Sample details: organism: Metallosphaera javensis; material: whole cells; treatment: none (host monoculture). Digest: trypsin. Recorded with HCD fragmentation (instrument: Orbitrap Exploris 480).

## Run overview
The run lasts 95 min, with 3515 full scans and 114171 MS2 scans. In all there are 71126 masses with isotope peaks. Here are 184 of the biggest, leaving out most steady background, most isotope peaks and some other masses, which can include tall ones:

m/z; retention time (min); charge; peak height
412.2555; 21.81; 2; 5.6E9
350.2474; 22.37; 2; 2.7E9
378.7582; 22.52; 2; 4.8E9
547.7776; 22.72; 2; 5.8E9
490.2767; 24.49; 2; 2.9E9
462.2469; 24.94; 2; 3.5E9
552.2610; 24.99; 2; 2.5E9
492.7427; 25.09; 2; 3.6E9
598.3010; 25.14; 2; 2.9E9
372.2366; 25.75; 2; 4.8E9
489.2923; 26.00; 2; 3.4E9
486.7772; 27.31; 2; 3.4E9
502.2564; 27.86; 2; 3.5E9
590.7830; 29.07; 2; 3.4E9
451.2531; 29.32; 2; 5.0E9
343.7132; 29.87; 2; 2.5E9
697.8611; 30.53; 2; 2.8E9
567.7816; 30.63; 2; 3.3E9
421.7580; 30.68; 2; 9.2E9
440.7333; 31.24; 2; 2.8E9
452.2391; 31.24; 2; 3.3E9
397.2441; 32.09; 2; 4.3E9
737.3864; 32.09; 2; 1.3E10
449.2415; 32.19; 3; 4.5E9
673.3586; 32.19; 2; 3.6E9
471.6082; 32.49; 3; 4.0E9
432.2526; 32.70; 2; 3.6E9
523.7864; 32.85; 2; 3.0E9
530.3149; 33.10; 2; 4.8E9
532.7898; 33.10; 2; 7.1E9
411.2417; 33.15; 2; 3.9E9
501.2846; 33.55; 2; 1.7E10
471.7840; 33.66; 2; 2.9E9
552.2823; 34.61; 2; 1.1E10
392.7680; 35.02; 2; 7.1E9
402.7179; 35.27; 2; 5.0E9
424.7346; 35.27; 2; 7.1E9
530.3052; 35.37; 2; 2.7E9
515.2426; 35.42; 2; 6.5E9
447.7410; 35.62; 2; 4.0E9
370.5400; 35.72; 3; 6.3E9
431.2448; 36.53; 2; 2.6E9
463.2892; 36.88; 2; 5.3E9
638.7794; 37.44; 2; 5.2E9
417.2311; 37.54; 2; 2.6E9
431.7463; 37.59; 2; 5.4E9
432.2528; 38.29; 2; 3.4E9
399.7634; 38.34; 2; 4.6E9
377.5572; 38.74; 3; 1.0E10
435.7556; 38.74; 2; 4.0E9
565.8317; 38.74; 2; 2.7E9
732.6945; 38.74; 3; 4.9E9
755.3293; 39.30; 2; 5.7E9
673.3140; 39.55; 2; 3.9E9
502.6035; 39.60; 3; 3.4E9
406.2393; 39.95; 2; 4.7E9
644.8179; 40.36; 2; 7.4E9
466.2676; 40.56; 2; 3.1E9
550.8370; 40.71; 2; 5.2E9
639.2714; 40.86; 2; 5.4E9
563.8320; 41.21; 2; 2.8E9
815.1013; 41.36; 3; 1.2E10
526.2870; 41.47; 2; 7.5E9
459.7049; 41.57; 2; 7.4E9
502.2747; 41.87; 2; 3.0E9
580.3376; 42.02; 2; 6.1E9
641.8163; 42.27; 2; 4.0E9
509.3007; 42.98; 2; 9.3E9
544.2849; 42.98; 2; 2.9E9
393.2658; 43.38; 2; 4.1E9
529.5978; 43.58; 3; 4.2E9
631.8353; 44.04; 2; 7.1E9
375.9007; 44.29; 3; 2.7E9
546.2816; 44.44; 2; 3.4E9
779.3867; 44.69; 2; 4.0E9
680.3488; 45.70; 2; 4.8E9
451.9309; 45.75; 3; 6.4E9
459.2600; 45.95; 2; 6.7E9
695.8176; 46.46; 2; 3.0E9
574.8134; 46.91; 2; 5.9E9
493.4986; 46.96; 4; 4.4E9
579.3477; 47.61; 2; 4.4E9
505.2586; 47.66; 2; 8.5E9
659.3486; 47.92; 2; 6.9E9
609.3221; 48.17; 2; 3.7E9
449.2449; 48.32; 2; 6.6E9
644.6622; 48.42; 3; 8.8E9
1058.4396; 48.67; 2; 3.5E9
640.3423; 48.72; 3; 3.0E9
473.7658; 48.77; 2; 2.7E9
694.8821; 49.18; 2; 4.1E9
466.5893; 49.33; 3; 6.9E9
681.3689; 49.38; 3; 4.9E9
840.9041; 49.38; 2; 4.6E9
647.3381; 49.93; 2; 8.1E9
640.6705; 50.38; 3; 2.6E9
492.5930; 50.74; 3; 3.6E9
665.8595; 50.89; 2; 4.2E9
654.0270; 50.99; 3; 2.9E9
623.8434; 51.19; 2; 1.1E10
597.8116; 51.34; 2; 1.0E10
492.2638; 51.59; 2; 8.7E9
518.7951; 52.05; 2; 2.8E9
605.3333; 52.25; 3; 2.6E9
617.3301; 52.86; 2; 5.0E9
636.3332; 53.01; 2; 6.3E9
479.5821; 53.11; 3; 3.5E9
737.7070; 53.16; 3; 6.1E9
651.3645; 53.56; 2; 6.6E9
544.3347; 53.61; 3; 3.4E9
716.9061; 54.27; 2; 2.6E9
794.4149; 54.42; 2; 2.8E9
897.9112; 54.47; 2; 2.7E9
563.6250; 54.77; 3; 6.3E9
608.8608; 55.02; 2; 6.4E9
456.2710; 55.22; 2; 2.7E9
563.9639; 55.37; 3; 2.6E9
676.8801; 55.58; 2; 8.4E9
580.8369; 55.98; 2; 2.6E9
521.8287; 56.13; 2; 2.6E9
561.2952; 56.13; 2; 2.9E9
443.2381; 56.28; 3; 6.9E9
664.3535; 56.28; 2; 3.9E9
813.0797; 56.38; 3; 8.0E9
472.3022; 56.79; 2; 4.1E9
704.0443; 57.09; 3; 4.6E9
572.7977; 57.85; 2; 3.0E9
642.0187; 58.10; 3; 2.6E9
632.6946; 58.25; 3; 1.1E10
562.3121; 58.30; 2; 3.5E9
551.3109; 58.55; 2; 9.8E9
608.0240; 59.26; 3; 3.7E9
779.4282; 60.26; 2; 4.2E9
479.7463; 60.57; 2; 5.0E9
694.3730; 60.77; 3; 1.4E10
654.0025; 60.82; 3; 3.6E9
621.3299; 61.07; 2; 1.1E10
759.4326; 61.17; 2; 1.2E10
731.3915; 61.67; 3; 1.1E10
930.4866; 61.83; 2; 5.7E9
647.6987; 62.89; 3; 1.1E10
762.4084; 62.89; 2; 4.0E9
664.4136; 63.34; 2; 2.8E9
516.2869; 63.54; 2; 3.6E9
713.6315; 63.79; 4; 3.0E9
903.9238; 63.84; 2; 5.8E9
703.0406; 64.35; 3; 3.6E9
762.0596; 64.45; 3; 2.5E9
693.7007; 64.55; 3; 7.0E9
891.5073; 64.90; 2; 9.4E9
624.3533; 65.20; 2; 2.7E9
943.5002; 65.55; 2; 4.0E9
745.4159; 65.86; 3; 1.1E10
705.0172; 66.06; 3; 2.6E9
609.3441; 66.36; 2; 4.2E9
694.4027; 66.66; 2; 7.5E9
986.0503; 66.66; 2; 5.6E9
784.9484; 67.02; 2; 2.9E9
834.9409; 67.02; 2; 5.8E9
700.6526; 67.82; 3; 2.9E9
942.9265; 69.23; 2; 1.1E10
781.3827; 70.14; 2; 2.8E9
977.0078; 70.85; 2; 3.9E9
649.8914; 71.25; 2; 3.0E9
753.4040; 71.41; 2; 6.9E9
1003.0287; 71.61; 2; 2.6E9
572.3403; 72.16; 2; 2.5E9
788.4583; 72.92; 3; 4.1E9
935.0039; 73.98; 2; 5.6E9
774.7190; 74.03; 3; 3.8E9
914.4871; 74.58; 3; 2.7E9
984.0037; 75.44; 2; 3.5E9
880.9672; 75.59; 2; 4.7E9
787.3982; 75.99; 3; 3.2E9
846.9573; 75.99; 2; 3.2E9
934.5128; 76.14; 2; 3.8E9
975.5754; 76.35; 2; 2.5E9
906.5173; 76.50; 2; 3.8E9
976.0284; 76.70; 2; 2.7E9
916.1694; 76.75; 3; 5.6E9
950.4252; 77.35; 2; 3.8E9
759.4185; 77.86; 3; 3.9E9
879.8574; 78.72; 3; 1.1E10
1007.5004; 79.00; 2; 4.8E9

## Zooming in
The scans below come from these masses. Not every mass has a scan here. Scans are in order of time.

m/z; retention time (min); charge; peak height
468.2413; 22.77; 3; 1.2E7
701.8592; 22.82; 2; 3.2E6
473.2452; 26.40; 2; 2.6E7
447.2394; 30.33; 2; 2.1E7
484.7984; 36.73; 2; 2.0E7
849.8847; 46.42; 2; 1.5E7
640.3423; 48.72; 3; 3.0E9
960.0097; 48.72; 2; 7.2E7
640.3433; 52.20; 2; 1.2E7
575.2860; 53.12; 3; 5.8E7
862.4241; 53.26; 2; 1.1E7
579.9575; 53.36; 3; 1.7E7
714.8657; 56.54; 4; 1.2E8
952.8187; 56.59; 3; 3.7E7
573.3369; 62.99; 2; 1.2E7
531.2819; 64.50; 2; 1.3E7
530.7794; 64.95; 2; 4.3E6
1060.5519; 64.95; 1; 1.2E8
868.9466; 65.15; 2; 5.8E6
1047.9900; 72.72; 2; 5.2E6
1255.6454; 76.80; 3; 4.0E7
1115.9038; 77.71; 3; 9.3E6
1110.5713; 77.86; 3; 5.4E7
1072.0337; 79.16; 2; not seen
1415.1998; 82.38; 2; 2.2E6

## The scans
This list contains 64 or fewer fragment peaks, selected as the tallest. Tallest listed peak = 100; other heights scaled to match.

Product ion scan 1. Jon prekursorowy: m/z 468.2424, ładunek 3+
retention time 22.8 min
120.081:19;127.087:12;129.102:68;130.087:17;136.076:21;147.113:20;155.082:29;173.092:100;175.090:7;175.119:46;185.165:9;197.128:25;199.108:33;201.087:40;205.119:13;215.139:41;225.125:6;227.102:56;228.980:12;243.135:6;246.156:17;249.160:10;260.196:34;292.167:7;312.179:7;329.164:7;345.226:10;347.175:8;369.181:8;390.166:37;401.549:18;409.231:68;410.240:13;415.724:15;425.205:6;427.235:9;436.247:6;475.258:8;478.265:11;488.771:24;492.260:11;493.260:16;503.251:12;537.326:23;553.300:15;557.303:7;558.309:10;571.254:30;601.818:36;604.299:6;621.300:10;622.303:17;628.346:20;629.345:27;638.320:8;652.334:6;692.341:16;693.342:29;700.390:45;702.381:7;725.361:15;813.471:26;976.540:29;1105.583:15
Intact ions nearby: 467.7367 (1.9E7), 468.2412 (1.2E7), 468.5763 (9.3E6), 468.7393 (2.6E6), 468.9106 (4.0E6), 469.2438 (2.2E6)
Candidate: AEPEYLYKPHR (confidence 99%)
Peak identities: 175.119 [y1 +R], 312.179 [y2 +H], 409.231 [y3 +P], 205.119 [y3++], 537.326 [y4 +K], 700.390 [y5 +Y], 813.471 [y6 +L], 976.540 [y7 +Y], 488.771 [y7++], 1105.583 [y8 +E], 553.300 [y8++], 601.818 [y9++ +P], 401.549 [y9+++], 201.087 [b2 +AE], 173.092 [a2], 390.166 [PEY internal], 503.251 [PEYL internal], 136.076 [Imm-Y]

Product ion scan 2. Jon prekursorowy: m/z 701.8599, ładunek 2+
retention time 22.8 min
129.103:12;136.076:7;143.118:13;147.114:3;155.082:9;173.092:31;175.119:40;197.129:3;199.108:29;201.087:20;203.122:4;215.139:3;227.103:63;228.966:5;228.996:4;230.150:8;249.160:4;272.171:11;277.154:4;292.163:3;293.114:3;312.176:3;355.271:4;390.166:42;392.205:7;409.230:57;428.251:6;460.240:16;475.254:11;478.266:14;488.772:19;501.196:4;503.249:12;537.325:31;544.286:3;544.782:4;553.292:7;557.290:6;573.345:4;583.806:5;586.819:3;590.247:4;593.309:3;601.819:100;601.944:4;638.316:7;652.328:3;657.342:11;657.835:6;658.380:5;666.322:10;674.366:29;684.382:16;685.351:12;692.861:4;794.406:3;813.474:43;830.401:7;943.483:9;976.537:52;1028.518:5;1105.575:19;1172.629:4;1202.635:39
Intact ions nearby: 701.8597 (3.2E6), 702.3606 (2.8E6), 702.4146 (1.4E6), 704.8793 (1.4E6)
The same neutral mass as scan 1, in a different charge state and at about the same time. The peaks in common include scan 1's y3, y4, y6, y7, y7++, y8, y8++ and y9++.
Candidate: AEPEYLYKPHR (confidence 99%)
Peak identities: 175.119 [y1 +R], 312.176 [y2 +H], 409.230 [y3 +P], 537.325 [y4 +K], 813.474 [y6 +LY], 976.537 [y7 +Y], 488.772 [y7++], 1105.575 [y8 +E], 553.292 [y8++], 1202.635 [y9 +P], 601.819 [y9++], 201.087 [b2 +AE], 590.247 [b5 +PEY], 392.205 [y3-NH3], 544.286 [y8-H2O++], 544.782 [y8-NH3++], 593.309 [y9-NH3++], 657.342 [y10-H2O++], 173.092 [a2], 199.108 [EP-CO internal], 227.103 [EP internal], 249.160 [YL-CO internal], 277.154 [YL internal], 292.163 [YK internal], 293.114 [EY internal], 390.166 [PEY internal], 503.249 [PEYL internal], 794.406 [PEYLYK internal], 136.076 [Imm-Y]

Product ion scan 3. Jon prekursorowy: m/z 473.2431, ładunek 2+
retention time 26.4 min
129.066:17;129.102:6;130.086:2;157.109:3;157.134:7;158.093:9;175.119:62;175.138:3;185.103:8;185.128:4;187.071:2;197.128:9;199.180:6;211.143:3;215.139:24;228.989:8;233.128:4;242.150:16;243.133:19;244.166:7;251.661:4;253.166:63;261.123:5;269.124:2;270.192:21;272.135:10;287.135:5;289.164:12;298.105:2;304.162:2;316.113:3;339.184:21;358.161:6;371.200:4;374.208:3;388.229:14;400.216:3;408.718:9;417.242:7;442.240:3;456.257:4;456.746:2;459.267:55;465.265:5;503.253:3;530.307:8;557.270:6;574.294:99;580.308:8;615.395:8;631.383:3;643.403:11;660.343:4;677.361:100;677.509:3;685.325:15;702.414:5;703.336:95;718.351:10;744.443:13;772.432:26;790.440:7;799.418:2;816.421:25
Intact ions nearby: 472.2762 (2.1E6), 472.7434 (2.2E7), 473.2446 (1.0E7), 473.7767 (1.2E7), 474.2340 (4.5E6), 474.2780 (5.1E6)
Candidate: GALEDAVNR picked at isotope +1 (confidence 99%)
Peak identities: 175.119 [y1 +R], 289.164 [y2 +N], 388.229 [y3 +V], 459.267 [y4 +A], 574.294 [y5 +D], 703.336 [y6 +E], 816.421 [y7 +L], 408.718 [y7++], 129.066 [b2 +GA], 242.150 [b3 +L], 157.109 [y1-H2O], 158.093 [y1-NH3], 272.135 [y2-NH3], 442.240 [y4-NH3], 557.270 [y5-NH3], 685.325 [y6-H2O], 157.134 [AL-CO internal], 185.128 [AL internal], 187.071 [DA internal], 215.139 [LE-CO internal], 243.133 [LE internal], 298.105 [EDA-H2O internal], 316.113 [EDA internal], 358.161 [LED internal]

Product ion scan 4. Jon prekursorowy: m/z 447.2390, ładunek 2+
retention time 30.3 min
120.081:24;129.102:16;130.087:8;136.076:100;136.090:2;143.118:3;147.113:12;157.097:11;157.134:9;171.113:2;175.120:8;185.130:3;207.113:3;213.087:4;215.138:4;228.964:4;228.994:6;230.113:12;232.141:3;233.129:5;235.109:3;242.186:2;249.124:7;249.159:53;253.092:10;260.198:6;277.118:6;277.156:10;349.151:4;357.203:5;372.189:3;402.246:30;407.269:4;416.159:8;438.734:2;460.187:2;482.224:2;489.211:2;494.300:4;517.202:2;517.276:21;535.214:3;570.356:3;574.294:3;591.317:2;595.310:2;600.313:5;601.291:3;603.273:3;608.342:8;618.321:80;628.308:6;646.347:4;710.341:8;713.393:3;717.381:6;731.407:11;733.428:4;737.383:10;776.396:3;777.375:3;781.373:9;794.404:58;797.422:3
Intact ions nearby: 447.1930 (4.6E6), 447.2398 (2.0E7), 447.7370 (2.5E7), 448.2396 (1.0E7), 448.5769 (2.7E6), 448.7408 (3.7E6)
Candidate: VGENSFLK (confidence 99%)
Peak identities: 147.113 [y1 +K], 260.198 [y2 +L], 407.269 [y3 +F], 494.300 [y4 +S], 608.342 [y5 +N], 737.383 [y6 +E], 794.404 [y7 +G], 157.097 [b2 +VG], 130.087 [y1-NH3], 242.186 [y2-H2O], 591.317 [y5-NH3], 776.396 [y7-H2O], 777.375 [y7-NH3], 129.102 [a2], 438.734 [parent-NH3++], 349.151 [NSF internal], 120.081 [Imm-F]

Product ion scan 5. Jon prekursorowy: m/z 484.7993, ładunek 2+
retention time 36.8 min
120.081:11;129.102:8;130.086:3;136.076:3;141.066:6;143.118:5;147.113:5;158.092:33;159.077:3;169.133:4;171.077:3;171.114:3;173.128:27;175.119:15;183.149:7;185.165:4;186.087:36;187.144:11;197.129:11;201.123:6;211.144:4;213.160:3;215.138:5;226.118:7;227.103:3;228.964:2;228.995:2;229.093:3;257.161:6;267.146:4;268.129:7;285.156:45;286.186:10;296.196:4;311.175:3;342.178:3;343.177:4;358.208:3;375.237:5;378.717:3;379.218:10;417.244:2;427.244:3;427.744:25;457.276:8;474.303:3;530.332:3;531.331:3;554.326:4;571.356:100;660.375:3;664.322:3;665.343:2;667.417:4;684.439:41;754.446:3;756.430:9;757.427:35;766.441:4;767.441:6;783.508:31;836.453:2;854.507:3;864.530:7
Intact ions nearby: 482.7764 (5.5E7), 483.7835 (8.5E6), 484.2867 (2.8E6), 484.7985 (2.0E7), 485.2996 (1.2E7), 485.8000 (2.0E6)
Candidate: NAVIPVVTR (confidence 95%)
Peak identities: 175.119 [y1 +R], 375.237 [y3 +VT], 474.303 [y4 +V], 571.356 [y5 +P], 684.439 [y6 +I], 783.508 [y7 +V], 186.087 [b2 +NA], 285.156 [b3 +V], 358.208 [y3-NH3], 457.276 [y4-NH3], 554.326 [y5-NH3], 667.417 [y6-NH3], 267.146 [b3-H2O], 268.129 [b3-NH3], 158.092 [a2], 257.161 [a3], 143.118 [AV-CO internal], 169.133 [PV-CO internal], 171.114 [AV internal], 173.128 [VT-CO internal], 183.149 [IP-CO internal], 185.165 [VI-CO internal], 197.129 [PV internal], 201.123 [VT internal], 211.144 [IP internal], 213.160 [VI internal], 296.196 [PVV internal]

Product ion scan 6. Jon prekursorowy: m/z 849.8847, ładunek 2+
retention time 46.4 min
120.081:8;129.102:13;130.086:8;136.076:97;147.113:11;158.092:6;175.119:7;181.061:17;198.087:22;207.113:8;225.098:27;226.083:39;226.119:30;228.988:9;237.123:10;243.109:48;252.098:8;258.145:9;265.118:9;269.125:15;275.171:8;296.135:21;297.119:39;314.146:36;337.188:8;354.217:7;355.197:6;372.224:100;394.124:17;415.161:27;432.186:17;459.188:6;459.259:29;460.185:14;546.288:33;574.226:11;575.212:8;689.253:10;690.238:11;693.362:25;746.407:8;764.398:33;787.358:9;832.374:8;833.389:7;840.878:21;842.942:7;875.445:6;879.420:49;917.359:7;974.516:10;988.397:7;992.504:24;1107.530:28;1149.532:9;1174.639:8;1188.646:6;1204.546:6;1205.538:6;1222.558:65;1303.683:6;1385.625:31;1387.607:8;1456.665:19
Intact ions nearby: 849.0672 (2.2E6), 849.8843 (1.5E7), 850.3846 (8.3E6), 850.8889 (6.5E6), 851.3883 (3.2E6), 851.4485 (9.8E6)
Candidate: QNAYDDIDAFSSPQK (confidence 99%)
Peak identities: 147.113 [y1 +K], 275.171 [y2 +Q], 372.224 [y3 +P], 459.259 [y4 +S], 546.288 [y5 +S], 693.362 [y6 +F], 764.398 [y7 +A], 879.420 [y8 +D], 992.504 [y9 +I], 1107.530 [y10 +D], 1222.558 [y11 +D], 1385.625 [y12 +Y], 1456.665 [y13 +A], 243.109 [b2 +QN], 314.146 [b3 +A], 129.102 [y1-H2O], 130.086 [y1-NH3], 258.145 [y2-NH3], 354.217 [y3-H2O], 355.197 [y3-NH3], 1204.546 [y11-H2O], 1205.538 [y11-NH3], 225.098 [b2-H2O], 226.083 [b2-NH3], 296.135 [b3-H2O], 297.119 [b3-NH3], 460.185 [b4-NH3], 574.226 [b5-H2O], 575.212 [b5-NH3], 689.253 [b6-H2O], 690.238 [b6-NH3], 917.359 [b8-H2O], 988.397 [b9-H2O], 840.878 [parent-H2O++], 226.119 [PQ internal], 394.124 [YDD internal], 120.081 [Imm-F], 136.076 [Imm-Y]

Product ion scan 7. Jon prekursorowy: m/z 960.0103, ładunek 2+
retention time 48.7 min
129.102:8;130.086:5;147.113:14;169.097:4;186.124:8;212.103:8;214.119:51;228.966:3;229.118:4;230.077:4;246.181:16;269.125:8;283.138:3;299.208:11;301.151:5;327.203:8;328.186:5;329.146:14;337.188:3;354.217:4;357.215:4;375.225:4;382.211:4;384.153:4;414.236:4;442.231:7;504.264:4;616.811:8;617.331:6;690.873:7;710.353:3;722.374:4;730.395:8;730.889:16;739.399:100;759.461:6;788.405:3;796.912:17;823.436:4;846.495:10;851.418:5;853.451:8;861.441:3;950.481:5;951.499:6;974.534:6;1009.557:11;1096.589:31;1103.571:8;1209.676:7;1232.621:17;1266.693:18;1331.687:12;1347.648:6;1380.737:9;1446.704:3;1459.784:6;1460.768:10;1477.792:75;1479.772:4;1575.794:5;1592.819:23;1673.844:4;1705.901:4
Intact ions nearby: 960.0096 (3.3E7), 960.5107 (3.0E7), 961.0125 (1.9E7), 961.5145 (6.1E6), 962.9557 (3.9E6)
Candidate: GGVIDPNGLSYSK(me)LEEVK (confidence 85%)
Peak identities: 147.113 [y1 +K], 246.181 [y2 +V], 375.225 [y3 +E], 504.264 [y4 +E], 759.461 [y6 +K(me)L], 846.495 [y7 +S], 1009.557 [y8 +Y], 1096.589 [y9 +S], 1209.676 [y10 +L], 1266.693 [y11 +G], 1380.737 [y12 +N], 690.873 [y12++], 1477.792 [y13 +P], 739.399 [y13++], 1592.819 [y14 +D], 796.912 [y14++], 1705.901 [y15 +I], 853.451 [y15++], 214.119 [b3 +GGV], 327.203 [b4 +I], 442.231 [b5 +D], 710.353 [b8 +PNG], 823.436 [b9 +L], 1673.844 [b16], 129.102 [y1-H2O], 130.086 [y1-NH3], 357.215 [y3-H2O], 1459.784 [y13-H2O], 1460.768 [y13-NH3], 730.395 [y13-H2O++], 730.889 [y13-NH3++], 1575.794 [y14-NH3], 788.405 [y14-NH3++], 186.124 [a3], 299.208 [a4], 414.236 [a5], 951.499 [parent-NH3++], 212.103 [PN internal], 229.118 [ID internal], 269.125 [PNG internal], 328.186 [VID internal], 382.211 [PNGL internal], 384.153 [DPNG internal]

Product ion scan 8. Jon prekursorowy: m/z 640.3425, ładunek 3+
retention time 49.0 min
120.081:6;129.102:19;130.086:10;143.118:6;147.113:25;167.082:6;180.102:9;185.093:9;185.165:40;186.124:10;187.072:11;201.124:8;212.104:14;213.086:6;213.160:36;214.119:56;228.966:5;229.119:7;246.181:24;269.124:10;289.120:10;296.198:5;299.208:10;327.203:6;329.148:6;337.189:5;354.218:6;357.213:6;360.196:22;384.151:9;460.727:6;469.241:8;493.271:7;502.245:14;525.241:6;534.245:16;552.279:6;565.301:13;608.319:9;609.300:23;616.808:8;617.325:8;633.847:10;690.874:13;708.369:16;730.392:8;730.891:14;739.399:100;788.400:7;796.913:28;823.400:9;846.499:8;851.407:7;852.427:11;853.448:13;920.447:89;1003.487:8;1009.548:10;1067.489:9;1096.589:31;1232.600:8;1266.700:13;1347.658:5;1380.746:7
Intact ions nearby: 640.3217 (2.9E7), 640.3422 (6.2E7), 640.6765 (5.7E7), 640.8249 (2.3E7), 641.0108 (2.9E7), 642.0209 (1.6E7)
Same neutral mass as scan 7, at another charge and at about the same time. The peaks in common include that scan's y8, y9, y11, y12, y12++, y13++, y14++ and y15++.
Candidate: GGVIDPNGLSYSK(me)LEEVK (confidence 65%); or GGVIDPNGLSYSKLE(me)EVK (confidence 20%)
Peak identities, taking the likeliest candidate: 147.113 [y1 +K], 246.181 [y2 +V], 846.499 [y7], 1009.548 [y8 +Y], 1096.589 [y9 +S], 1266.700 [y11 +GL], 633.847 [y11++], 1380.746 [y12 +N], 690.874 [y12++], 739.399 [y13++ +P], 796.913 [y14++ +D], 853.448 [y15++ +I], 214.119 [b3 +GGV], 327.203 [b4 +I], 129.102 [y1-H2O], 130.086 [y1-NH3], 357.213 [y3-H2O], 730.392 [y13-H2O++], 730.891 [y13-NH3++], 788.400 [y14-NH3++], 186.124 [a3], 299.208 [a4], 185.093 [DP-CO internal], 185.165 [VI-CO internal], 201.124 [LS internal], 212.104 [PN internal], 213.086 [DP internal], 213.160 [VI internal], 229.119 [ID internal], 269.124 [PNG internal], 384.151 [DPNG internal], 469.241 [PNGLS internal]

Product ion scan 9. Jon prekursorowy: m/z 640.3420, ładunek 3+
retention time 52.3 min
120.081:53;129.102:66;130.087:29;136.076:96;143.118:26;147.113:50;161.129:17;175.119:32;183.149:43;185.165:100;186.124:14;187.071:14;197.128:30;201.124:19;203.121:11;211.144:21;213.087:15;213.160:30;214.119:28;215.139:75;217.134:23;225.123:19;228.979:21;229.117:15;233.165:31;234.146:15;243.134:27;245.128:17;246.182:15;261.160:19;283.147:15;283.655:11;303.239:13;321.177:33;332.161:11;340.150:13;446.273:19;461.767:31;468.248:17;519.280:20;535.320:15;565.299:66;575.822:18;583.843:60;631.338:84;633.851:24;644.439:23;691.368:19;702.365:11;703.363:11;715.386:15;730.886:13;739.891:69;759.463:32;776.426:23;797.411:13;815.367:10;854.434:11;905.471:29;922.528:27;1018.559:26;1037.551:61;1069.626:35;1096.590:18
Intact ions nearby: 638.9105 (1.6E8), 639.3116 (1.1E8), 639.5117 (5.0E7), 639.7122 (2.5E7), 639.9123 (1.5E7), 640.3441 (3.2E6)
Candidate: GGVIDPNGLSYSK(me)LEEVK (confidence 25%); or GGVIDPNGLSYSKLE(me)EVK (confidence 5%); or GGVIDPNGLSYSKLEE(me)VK (confidence 5%)
Peak identities, taking the likeliest candidate: 147.113 [y1 +K], 246.182 [y2 +V], 759.463 [y6], 1096.590 [y9 +SYS], 633.851 [y11++ +GL], 214.119 [b3 +GGV], 129.102 [y1-H2O], 130.087 [y1-NH3], 730.886 [y13-NH3++], 186.124 [a3], 136.076 [Imm-Y]

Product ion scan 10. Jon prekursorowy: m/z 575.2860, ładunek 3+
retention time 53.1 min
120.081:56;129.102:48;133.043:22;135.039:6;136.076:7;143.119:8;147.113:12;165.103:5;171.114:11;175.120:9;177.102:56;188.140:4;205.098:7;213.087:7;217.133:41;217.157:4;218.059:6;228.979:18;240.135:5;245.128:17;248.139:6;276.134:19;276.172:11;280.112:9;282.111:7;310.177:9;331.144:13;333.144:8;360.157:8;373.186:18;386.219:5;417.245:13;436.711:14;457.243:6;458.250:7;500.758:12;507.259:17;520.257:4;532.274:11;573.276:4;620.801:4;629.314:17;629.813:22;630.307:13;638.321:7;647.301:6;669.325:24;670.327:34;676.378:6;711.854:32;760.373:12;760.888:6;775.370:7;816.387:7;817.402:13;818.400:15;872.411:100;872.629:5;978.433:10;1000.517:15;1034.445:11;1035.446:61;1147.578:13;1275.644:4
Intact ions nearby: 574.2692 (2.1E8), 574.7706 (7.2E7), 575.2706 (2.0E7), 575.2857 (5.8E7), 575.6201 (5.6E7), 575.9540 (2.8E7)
Candidate: GFPFQFKPQDDLER (confidence 99%)
Peak identities: 175.120 [y1 +R], 417.245 [y3 +LE], 532.274 [y4 +D], 647.301 [y5 +D], 775.370 [y6 +Q], 872.411 [y7 +P], 436.711 [y7++], 1000.517 [y8 +K], 500.758 [y8++], 1147.578 [y9 +F], 1275.644 [y10 +Q], 638.321 [y10++], 711.854 [y11++ +F], 760.373 [y12++ +P], 507.259 [y12+++], 205.098 [b2 +GF], 629.314 [y10-H2O++], 629.813 [y10-NH3++], 177.102 [a2], 217.133 [FP-CO internal], 245.128 [FP internal], 248.139 [FQ-CO internal], 276.134 [FQ internal], 276.172 [FK internal], 373.186 [PFQ internal], 520.257 [FPFQ internal], 120.081 [Imm-F]

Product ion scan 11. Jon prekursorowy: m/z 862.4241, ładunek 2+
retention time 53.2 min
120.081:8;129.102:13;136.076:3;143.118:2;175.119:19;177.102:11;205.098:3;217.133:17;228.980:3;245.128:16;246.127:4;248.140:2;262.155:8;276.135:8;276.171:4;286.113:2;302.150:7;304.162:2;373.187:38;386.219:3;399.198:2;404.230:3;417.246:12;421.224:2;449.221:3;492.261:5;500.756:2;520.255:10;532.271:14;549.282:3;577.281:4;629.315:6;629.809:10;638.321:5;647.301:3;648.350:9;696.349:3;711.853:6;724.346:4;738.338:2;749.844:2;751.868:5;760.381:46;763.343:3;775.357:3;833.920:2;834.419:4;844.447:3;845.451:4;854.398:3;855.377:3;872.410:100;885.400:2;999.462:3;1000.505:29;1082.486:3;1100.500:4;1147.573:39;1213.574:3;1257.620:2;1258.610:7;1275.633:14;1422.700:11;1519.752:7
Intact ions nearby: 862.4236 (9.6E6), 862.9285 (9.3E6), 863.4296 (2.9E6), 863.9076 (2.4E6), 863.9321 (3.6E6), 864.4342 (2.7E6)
The same neutral mass as scan 10, in a different charge state and at about the same time. Shared peaks include scan 10's y7, y8, y8++, y9, y10, y10++, y11++ and y12++.
Candidate: GFPFQFKPQDDLER (confidence 99%)
Peak identities: 175.119 [y1 +R], 304.162 [y2 +E], 417.246 [y3 +L], 532.271 [y4 +D], 647.301 [y5 +D], 775.357 [y6 +Q], 872.410 [y7 +P], 1000.505 [y8 +K], 500.756 [y8++], 1147.573 [y9 +F], 1275.633 [y10 +Q], 638.321 [y10++], 1422.700 [y11 +F], 711.853 [y11++], 1519.752 [y12 +P], 760.381 [y12++], 833.920 [y13++ +F], 205.098 [b2 +GF], 302.150 [b3 +P], 449.221 [b4 +F], 577.281 [b5 +Q], 724.346 [b6 +F], 854.398 [y7-H2O], 855.377 [y7-NH3], 1257.620 [y10-H2O], 1258.610 [y10-NH3], 629.315 [y10-H2O++], 629.809 [y10-NH3++], 751.868 [y12-NH3++], 177.102 [a2], 421.224 [a4], 549.282 [a5], 696.349 [a6], 217.133 [FP-CO internal], 245.128 [FP internal], 248.140 [FQ-CO internal], 276.135 [FQ internal], 276.171 [FK internal], 373.187 [PFQ internal], 404.230 [QFK internal], 520.255 [FPFQ internal], 648.350 [PFQFK internal], 120.081 [Imm-F], 834.419 [y13++ iso1]

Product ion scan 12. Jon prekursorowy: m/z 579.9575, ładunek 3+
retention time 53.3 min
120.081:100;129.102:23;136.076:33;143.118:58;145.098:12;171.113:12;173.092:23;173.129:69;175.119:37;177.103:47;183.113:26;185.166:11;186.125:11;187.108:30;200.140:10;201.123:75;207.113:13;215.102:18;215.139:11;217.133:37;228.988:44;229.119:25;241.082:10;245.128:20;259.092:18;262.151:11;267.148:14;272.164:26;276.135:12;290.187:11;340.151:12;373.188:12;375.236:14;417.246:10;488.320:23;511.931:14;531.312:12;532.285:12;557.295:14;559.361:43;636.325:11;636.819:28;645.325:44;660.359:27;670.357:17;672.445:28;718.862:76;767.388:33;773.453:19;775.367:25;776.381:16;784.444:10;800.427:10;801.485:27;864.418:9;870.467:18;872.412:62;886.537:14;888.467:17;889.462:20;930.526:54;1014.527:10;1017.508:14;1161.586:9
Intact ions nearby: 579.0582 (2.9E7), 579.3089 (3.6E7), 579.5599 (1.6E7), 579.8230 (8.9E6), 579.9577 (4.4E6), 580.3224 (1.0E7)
Compared with scan 10, this peptide measures about 14.01 Da heavier. Recurring here: that scan's y1, y3, y6 and y7. Shifted by that mass, divided by the ion's charge: that scan's y8 to 1014.527, y9 to 1161.586, y10++ to 645.325, y11++ to 718.862, y12++ to 767.388.
Candidate: GFPFQFK(me)PQDDLER (confidence 90%)
Peak identities: 175.119 [y1 +R], 417.246 [y3 +LE], 775.367 [y6 +QDD], 872.412 [y7 +P], 1014.527 [y8 +K(me)], 1161.586 [y9 +F], 645.325 [y10++ +Q], 718.862 [y11++ +F], 767.388 [y12++ +P], 511.931 [y12+++], 636.325 [y10-H2O++], 636.819 [y10-NH3++], 177.103 [a2], 373.188 [PFQ internal], 120.081 [Imm-F]

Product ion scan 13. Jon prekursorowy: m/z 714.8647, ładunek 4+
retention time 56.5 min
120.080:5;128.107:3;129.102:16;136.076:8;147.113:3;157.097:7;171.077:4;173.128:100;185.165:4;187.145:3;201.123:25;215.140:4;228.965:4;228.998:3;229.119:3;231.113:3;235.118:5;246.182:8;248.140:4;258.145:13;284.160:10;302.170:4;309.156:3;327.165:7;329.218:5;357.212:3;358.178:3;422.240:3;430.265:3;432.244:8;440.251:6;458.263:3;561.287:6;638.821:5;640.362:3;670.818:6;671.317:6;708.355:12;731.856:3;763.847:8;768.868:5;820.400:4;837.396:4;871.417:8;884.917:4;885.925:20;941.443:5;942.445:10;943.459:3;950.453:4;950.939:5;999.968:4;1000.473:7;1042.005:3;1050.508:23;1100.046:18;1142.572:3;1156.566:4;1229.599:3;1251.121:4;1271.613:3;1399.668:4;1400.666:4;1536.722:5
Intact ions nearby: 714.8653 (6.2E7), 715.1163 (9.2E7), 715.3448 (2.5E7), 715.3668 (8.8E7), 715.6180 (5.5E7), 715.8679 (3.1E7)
Candidate: SLGVSTLVTVEPHHQESLDYFGGEVR (confidence 90%)
Peak identities: 942.445 [y8], 1142.572 [y10 +SL], 1271.613 [y11 +E], 1399.668 [y12 +Q], 1536.722 [y13 +H], 768.868 [y13++], 837.396 [y14++ +H], 885.925 [y15++ +P], 950.453 [y16++ +E], 999.968 [y17++ +V], 1050.508 [y18++ +T], 1100.046 [y19++ +V], 1156.566 [y20++ +L], 201.123 [b2 +SL], 258.145 [b3 +G], 357.212 [b4 +V], 941.443 [y16-H2O++], 1042.005 [y18-NH3++], 640.362 [b7-H2O], 173.128 [a2], 187.145 [TL-CO internal], 215.140 [TL internal], 120.080 [Imm-F], 136.076 [Imm-Y], 1000.473 [y17++ iso1], 1400.666 [y12 iso1]

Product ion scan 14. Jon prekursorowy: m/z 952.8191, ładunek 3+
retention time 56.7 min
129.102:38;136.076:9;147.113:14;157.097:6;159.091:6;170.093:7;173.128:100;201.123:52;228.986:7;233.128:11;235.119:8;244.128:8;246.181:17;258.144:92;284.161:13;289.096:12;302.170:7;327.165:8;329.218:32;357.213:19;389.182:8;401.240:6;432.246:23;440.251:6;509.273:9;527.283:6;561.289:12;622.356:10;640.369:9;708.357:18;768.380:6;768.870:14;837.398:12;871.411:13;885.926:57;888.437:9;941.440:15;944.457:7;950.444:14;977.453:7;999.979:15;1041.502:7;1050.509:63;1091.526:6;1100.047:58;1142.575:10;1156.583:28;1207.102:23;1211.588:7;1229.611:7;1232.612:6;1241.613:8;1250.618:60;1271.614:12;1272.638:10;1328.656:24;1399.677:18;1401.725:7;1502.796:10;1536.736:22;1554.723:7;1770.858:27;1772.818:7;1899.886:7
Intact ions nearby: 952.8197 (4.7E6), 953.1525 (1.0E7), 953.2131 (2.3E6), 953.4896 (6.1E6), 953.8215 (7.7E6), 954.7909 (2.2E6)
Same neutral mass as scan 13, in a different charge state and at about the same time. The peaks in common include scan 13's y13++, y14++, y15++, y16++, y17++, y18++, y19++ and y20++.
Candidate: SLGVSTLVTVEPHHQESLDYFGGEVR (confidence 90%)
Peak identities: 1142.575 [y10], 1271.614 [y11 +E], 1399.677 [y12 +Q], 1536.736 [y13 +H], 768.870 [y13++], 837.398 [y14++ +H], 1770.858 [y15 +P], 885.926 [y15++], 1899.886 [y16 +E], 950.444 [y16++], 999.979 [y17++ +V], 1050.509 [y18++ +T], 1100.047 [y19++ +V], 1156.583 [y20++ +L], 1207.102 [y21++ +T], 1250.618 [y22++ +S], 1328.656 [y24++ +GV], 201.123 [b2 +SL], 258.144 [b3 +G], 357.213 [b4 +V], 941.440 [y16-H2O++], 1041.502 [y18-H2O++], 1091.526 [y19-NH3++], 1241.613 [y22-H2O++], 527.283 [b6-H2O], 640.369 [b7-H2O], 173.128 [a2], 136.076 [Imm-Y]

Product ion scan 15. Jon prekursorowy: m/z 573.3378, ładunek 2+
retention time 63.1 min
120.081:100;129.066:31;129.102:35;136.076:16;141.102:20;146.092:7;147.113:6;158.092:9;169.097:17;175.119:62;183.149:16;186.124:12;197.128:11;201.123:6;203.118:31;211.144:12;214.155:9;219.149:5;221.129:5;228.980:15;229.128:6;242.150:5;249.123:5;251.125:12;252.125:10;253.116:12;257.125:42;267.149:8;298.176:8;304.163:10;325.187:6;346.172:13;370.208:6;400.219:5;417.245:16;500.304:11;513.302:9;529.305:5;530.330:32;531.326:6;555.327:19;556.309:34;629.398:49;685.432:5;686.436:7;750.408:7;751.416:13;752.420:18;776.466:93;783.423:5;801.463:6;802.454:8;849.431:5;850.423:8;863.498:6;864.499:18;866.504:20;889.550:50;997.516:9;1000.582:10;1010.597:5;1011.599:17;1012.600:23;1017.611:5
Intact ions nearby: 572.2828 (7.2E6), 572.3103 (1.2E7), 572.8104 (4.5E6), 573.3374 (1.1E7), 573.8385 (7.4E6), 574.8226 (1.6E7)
Candidate: GAQLFVLLER (confidence 99%)
Peak identities: 175.119 [y1 +R], 304.163 [y2 +E], 417.245 [y3 +L], 530.330 [y4 +L], 629.398 [y5 +V], 776.466 [y6 +F], 889.550 [y7 +L], 1017.611 [y8 +Q], 129.066 [b2 +GA], 257.125 [b3 +Q], 370.208 [b4 +L], 158.092 [y1-NH3], 400.219 [y3-NH3], 513.302 [y4-NH3], 1000.582 [y8-NH3], 500.304 [y8-H2O++], 229.128 [a3], 214.155 [QL-CO internal], 242.150 [QL internal], 120.081 [Imm-F]

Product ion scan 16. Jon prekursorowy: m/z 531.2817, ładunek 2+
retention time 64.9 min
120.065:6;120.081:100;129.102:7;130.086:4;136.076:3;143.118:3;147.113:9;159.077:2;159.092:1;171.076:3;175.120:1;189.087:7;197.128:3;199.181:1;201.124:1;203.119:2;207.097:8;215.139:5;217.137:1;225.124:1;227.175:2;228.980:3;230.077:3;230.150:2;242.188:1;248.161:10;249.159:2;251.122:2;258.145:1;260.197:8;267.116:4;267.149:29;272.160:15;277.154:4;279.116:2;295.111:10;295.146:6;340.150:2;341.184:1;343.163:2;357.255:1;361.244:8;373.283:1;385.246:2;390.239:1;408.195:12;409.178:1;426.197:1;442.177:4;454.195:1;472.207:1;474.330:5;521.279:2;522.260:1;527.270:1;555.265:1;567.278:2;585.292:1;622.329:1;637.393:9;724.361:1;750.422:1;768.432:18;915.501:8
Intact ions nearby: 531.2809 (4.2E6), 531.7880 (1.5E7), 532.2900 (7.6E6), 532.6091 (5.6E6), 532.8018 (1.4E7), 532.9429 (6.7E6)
Candidate: ELDNIVGIST picked at isotope +1 (confidence 85%)
Peak identities: 120.065 [y1 +T], 207.097 [y2 +S], 472.207 [b4], 585.292 [b5 +I], 189.087 [y2-H2O], 225.124 [b2-H2O], 340.150 [b3-H2O], 454.195 [b4-H2O], 567.278 [b5-H2O], 724.361 [b7-NH3], 215.139 [a2], 522.260 [parent-NH3++]

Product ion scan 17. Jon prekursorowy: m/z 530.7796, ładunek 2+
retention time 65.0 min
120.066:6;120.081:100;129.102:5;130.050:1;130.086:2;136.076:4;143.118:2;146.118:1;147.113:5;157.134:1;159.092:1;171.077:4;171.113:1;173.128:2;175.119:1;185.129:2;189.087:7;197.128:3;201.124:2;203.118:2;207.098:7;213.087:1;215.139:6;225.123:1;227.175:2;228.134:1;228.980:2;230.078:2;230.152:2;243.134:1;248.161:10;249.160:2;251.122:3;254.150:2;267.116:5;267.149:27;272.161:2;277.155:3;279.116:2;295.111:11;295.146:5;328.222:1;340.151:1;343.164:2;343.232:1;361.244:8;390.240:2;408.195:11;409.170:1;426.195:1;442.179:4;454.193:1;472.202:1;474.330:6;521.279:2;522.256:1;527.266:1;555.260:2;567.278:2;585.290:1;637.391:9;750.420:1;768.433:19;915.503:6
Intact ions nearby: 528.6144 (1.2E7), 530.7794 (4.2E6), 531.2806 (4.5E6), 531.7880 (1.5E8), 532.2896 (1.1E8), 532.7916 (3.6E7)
Candidate: ELDNIVGIST (confidence 90%)
Peak identities: 120.066 [y1 +T], 207.098 [y2 +S], 243.134 [b2 +EL], 472.202 [b4 +DN], 585.290 [b5 +I], 189.087 [y2-H2O], 225.123 [b2-H2O], 340.151 [b3-H2O], 454.193 [b4-H2O], 567.278 [b5-H2O], 215.139 [a2]

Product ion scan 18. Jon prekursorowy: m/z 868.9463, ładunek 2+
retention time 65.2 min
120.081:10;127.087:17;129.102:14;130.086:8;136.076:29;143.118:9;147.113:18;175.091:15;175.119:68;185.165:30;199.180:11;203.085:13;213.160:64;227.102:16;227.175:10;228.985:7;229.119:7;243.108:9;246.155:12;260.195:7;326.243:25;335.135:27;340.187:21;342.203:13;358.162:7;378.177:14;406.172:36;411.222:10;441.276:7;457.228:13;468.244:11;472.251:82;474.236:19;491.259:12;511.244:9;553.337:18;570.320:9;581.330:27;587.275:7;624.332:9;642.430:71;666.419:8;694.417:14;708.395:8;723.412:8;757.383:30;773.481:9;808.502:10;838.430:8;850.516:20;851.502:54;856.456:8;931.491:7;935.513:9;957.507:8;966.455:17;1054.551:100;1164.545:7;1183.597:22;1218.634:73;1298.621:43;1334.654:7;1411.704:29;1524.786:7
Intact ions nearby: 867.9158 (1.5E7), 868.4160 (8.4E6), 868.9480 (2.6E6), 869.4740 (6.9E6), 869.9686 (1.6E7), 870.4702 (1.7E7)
Candidate: no confident match

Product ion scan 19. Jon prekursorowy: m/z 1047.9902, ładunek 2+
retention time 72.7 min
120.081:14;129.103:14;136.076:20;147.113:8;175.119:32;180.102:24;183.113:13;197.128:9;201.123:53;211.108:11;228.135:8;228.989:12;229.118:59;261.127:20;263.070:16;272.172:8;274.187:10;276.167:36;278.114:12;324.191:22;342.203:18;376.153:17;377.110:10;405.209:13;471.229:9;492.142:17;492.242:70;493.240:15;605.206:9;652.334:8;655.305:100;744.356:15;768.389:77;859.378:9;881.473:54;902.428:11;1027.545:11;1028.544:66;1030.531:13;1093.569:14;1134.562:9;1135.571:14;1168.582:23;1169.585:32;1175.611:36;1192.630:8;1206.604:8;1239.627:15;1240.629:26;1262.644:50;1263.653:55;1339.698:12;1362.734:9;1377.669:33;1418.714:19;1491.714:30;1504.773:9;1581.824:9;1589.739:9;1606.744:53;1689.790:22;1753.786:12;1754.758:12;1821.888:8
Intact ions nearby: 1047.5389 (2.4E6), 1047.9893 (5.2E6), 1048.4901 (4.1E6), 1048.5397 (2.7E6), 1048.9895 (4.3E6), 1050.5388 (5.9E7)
Candidate: Q(deam)VIM(ox)DNDSFFLLYSETR (confidence 99%)
Peak identities: 175.119 [y1 +R], 276.167 [y2 +T], 405.209 [y3 +E], 492.242 [y4 +S], 655.305 [y5 +Y], 768.389 [y6 +L], 881.473 [y7 +L], 1028.544 [y8 +F], 1175.611 [y9 +F], 1262.644 [y10 +S], 1377.669 [y11 +D], 1491.714 [y12 +N], 1606.744 [y13 +D], 1753.786 [y14 +M(ox)], 229.118 [b2 +Q(deam)V], 342.203 [b3 +I], 211.108 [b2-H2O], 324.191 [b3-H2O], 471.229 [b4-H2O], 201.123 [a2], 261.127 [IM(ox) internal], 263.070 [M(ox)D internal], 376.153 [IM(ox)D internal], 492.142 [M(ox)DND internal], 120.081 [Imm-F], 136.076 [Imm-Y], 1263.653 [y10 iso1]

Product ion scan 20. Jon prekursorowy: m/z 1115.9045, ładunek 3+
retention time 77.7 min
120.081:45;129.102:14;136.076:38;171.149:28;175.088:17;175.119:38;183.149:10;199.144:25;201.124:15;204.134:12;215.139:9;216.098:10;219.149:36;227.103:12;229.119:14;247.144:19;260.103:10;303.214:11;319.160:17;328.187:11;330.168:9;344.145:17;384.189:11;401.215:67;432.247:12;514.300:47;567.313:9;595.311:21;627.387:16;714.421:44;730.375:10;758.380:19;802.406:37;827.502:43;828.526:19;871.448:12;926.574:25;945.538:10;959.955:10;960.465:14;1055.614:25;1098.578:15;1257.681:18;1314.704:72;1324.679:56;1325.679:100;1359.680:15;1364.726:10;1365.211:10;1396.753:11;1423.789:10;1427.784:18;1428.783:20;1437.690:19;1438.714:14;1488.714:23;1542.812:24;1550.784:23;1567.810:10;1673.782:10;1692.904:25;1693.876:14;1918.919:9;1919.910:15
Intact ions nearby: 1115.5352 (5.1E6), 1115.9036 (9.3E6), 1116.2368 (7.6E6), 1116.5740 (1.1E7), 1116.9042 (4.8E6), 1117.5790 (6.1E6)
Candidate: FVSQGVNENRDIETTLDIGW(ox)EVLSILPER (confidence 90%)
Peak identities: 175.119 [y1 +R], 401.215 [y3 +PE], 514.300 [y4 +L], 627.387 [y5 +I], 714.421 [y6 +S], 827.502 [y7 +L], 926.574 [y8 +V], 1055.614 [y9 +E], 1257.681 [y10 +W(ox)], 1314.704 [y11 +G], 1427.784 [y12 +I], 1542.812 [y13 +D], 247.144 [b2 +FV], 1359.680 [b12], 1488.714 [b13 +E], 1918.919 [b17], 959.955 [b17++], 384.189 [y3-NH3], 1673.782 [b15-NH3], 219.149 [a2], 201.124 [LS internal], 215.139 [TL internal], 216.098 [SQ internal], 227.103 [PE internal], 229.119 [DI internal], 260.103 [GW(ox) internal], 330.168 [TLD internal], 120.081 [Imm-F], 960.465 [b17++ iso1], 1428.783 [y12 iso1], 1919.910 [b17 iso1]

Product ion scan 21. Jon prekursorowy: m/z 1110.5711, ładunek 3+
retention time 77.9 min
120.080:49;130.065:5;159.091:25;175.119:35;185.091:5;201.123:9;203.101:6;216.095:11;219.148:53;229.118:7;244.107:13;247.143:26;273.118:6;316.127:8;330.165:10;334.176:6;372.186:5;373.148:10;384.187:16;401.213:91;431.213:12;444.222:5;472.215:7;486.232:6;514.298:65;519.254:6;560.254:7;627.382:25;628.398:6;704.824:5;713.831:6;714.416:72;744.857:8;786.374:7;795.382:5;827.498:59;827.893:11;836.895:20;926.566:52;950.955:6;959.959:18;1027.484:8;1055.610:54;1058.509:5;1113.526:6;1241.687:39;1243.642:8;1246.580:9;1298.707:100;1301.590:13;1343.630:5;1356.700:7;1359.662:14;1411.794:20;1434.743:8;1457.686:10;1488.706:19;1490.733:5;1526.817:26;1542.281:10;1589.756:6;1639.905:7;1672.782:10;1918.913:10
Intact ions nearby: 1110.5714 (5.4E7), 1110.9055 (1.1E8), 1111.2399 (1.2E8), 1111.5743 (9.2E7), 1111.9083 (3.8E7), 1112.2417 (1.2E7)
Against scan 20, this peptide measures about 16.00 Da lighter. Shared peaks include that scan's y1, y3, y4, y5, y6, y7, y8 and y9. Shifted by that mass: that scan's y10 to 1241.687, y11 to 1298.707, y12 to 1411.794, y13 to 1526.817.
Candidate: FVSQGVNENRDIETTLDIGWEVLSILPER (confidence 99%)
Peak identities: 175.119 [y1 +R], 401.213 [y3 +PE], 514.298 [y4 +L], 627.382 [y5 +I], 714.416 [y6 +S], 827.498 [y7 +L], 926.566 [y8 +V], 1055.610 [y9 +E], 1241.687 [y10 +W], 1298.707 [y11 +G], 1411.794 [y12 +I], 1526.817 [y13 +D], 1639.905 [y14 +L], 1356.700 [y23++], 1434.743 [y25++ +GV], 1542.281 [y27++ +SQ], 247.143 [b2 +FV], 334.176 [b3 +S], 519.254 [b5 +QG], 1246.580 [b11], 1359.662 [b12 +I], 1488.706 [b13 +E], 744.857 [b13++], 1589.756 [b14 +T], 795.382 [b14++], 1918.913 [b17 +TLD], 959.959 [b17++], 384.187 [y3-NH3], 444.222 [b4-H2O], 786.374 [b14-H2O++], 1672.782 [b15-H2O], 836.895 [b15-H2O++], 950.955 [b17-H2O++], 219.148 [a2], 185.091 [TT-H2O internal], 201.123 [LS internal], 203.101 [TT internal], 229.118 [DI internal], 244.107 [GW internal], 273.118 [SQG internal], 316.127 [WE internal], 330.165 [TLD internal], 372.186 [VSQG internal], 373.148 [GWE internal], 431.213 [TTLD internal], 486.232 [IGWE internal], 120.080 [Imm-F], 159.091 [Imm-W]

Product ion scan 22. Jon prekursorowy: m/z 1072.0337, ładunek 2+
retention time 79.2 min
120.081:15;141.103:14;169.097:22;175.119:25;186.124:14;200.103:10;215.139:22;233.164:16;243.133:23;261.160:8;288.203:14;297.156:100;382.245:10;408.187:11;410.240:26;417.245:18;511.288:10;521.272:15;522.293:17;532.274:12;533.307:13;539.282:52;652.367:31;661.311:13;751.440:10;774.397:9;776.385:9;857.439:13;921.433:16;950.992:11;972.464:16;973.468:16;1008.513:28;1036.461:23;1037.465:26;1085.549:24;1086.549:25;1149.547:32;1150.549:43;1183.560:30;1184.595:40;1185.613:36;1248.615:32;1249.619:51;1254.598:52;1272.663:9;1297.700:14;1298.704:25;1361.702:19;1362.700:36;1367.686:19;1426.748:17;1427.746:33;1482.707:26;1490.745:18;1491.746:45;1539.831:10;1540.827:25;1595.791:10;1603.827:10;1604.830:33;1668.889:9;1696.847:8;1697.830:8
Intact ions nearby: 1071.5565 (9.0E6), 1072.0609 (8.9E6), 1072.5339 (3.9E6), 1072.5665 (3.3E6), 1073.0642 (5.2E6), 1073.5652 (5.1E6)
Candidate: IFGETLDIALGNMMDTFVR (confidence 90%)
Peak identities: 175.119 [y1 +R], 1183.560 [y10], 1254.598 [y11 +A], 1367.686 [y12 +I], 1482.707 [y13 +D], 1595.791 [y14 +L], 1696.847 [y15 +T], 261.160 [b2 +IF], 776.385 [b7], 233.164 [a2], 120.081 [Imm-F]
Probable second peptide in the scan: IEPAQLEIVLDM(ox)LEDELR/2 at m/z 1071.55, with 243.133 [b2], 288.203 [y2], 417.245 [y3], 532.274 [y4], 539.282 [b5], 652.367 [b6], 661.311 [y5], 774.397 [y6], 921.433 [y7], 1036.461 [y8], 1149.547 [y9], 1248.615 [y10], 1361.702 [y11], 1490.745 [y12], 1603.827 [y13]

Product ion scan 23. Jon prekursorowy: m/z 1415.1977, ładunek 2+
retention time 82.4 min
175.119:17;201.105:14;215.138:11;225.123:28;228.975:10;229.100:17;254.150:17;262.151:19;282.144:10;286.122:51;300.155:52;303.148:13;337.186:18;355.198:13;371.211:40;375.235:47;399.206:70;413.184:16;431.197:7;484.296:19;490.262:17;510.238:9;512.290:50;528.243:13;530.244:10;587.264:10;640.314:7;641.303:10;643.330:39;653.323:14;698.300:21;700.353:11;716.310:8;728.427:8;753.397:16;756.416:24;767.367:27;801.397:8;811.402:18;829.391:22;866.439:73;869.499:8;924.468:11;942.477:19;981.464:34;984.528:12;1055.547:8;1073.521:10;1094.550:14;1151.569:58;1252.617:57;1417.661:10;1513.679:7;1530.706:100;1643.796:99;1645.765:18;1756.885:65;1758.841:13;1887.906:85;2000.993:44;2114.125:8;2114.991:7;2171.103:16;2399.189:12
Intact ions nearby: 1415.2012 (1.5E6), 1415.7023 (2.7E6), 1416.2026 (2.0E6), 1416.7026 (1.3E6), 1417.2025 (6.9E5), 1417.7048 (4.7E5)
Candidate: ELGMPMGLIMLLDYTGLDVNYDIS(fo)K (confidence 85%)
Peak identities: 653.323 [y5], 767.367 [y6 +N], 866.439 [y7 +V], 981.464 [y8 +D], 1094.550 [y9 +L], 1151.569 [y10 +G], 1252.617 [y11 +T], 1530.706 [y13 +DY], 1643.796 [y14 +L], 1756.885 [y15 +L], 1887.906 [y16 +M], 2000.993 [y17 +I], 2171.103 [y19 +GL], 2399.189 [y21 +PM], 300.155 [b3 +ELG], 431.197 [b4 +M], 528.243 [b5 +P], 716.310 [b7 +MG], 829.391 [b8 +L], 942.477 [b9 +I], 1073.521 [b10 +M], 1513.679 [y13-NH3], 225.123 [b2-H2O], 282.144 [b3-H2O], 413.184 [b4-H2O], 510.238 [b5-H2O], 698.300 [b7-H2O], 924.468 [b9-H2O], 215.138 [a2], 201.105 [MP-CO internal], 229.100 [MP internal], 286.122 [GMP internal], 399.206 [LGMP internal], 512.290 [PMGLI internal], 643.330 [PMGLIM internal]

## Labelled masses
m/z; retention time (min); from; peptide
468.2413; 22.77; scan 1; AEPEYLYKPHR
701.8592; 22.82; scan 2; AEPEYLYKPHR
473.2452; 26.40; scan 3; GALEDAVNR picked at isotope +1
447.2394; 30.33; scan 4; VGENSFLK
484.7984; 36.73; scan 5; NAVIPVVTR
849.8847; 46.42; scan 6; QNAYDDIDAFSSPQK
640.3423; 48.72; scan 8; GGVIDPNGLSYSK(me)LEEVK (site uncertain)
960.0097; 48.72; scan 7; GGVIDPNGLSYSK(me)LEEVK
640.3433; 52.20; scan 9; GGVIDPNGLSYSK(me)LEEVK (only a guess)
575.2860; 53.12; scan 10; GFPFQFKPQDDLER
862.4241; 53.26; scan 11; GFPFQFKPQDDLER
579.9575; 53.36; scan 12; GFPFQFK(me)PQDDLER
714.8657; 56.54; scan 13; SLGVSTLVTVEPHHQESLDYFGGEVR
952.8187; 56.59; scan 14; SLGVSTLVTVEPHHQESLDYFGGEVR
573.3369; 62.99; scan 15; GAQLFVLLER
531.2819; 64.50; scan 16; ELDNIVGIST picked at isotope +1
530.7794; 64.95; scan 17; ELDNIVGIST
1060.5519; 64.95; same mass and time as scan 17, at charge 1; ELDNIVGIST
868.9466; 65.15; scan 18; no label
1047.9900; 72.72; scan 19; Q(deam)VIM(ox)DNDSFFLLYSETR
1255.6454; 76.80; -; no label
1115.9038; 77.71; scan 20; FVSQGVNENRDIETTLDIGW(ox)EVLSILPER
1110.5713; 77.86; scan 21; FVSQGVNENRDIETTLDIGWEVLSILPER
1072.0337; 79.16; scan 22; IFGETLDIALGNMMDTFVR
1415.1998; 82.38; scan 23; ELGMPMGLIMLLDYTGLDVNYDIS(fo)K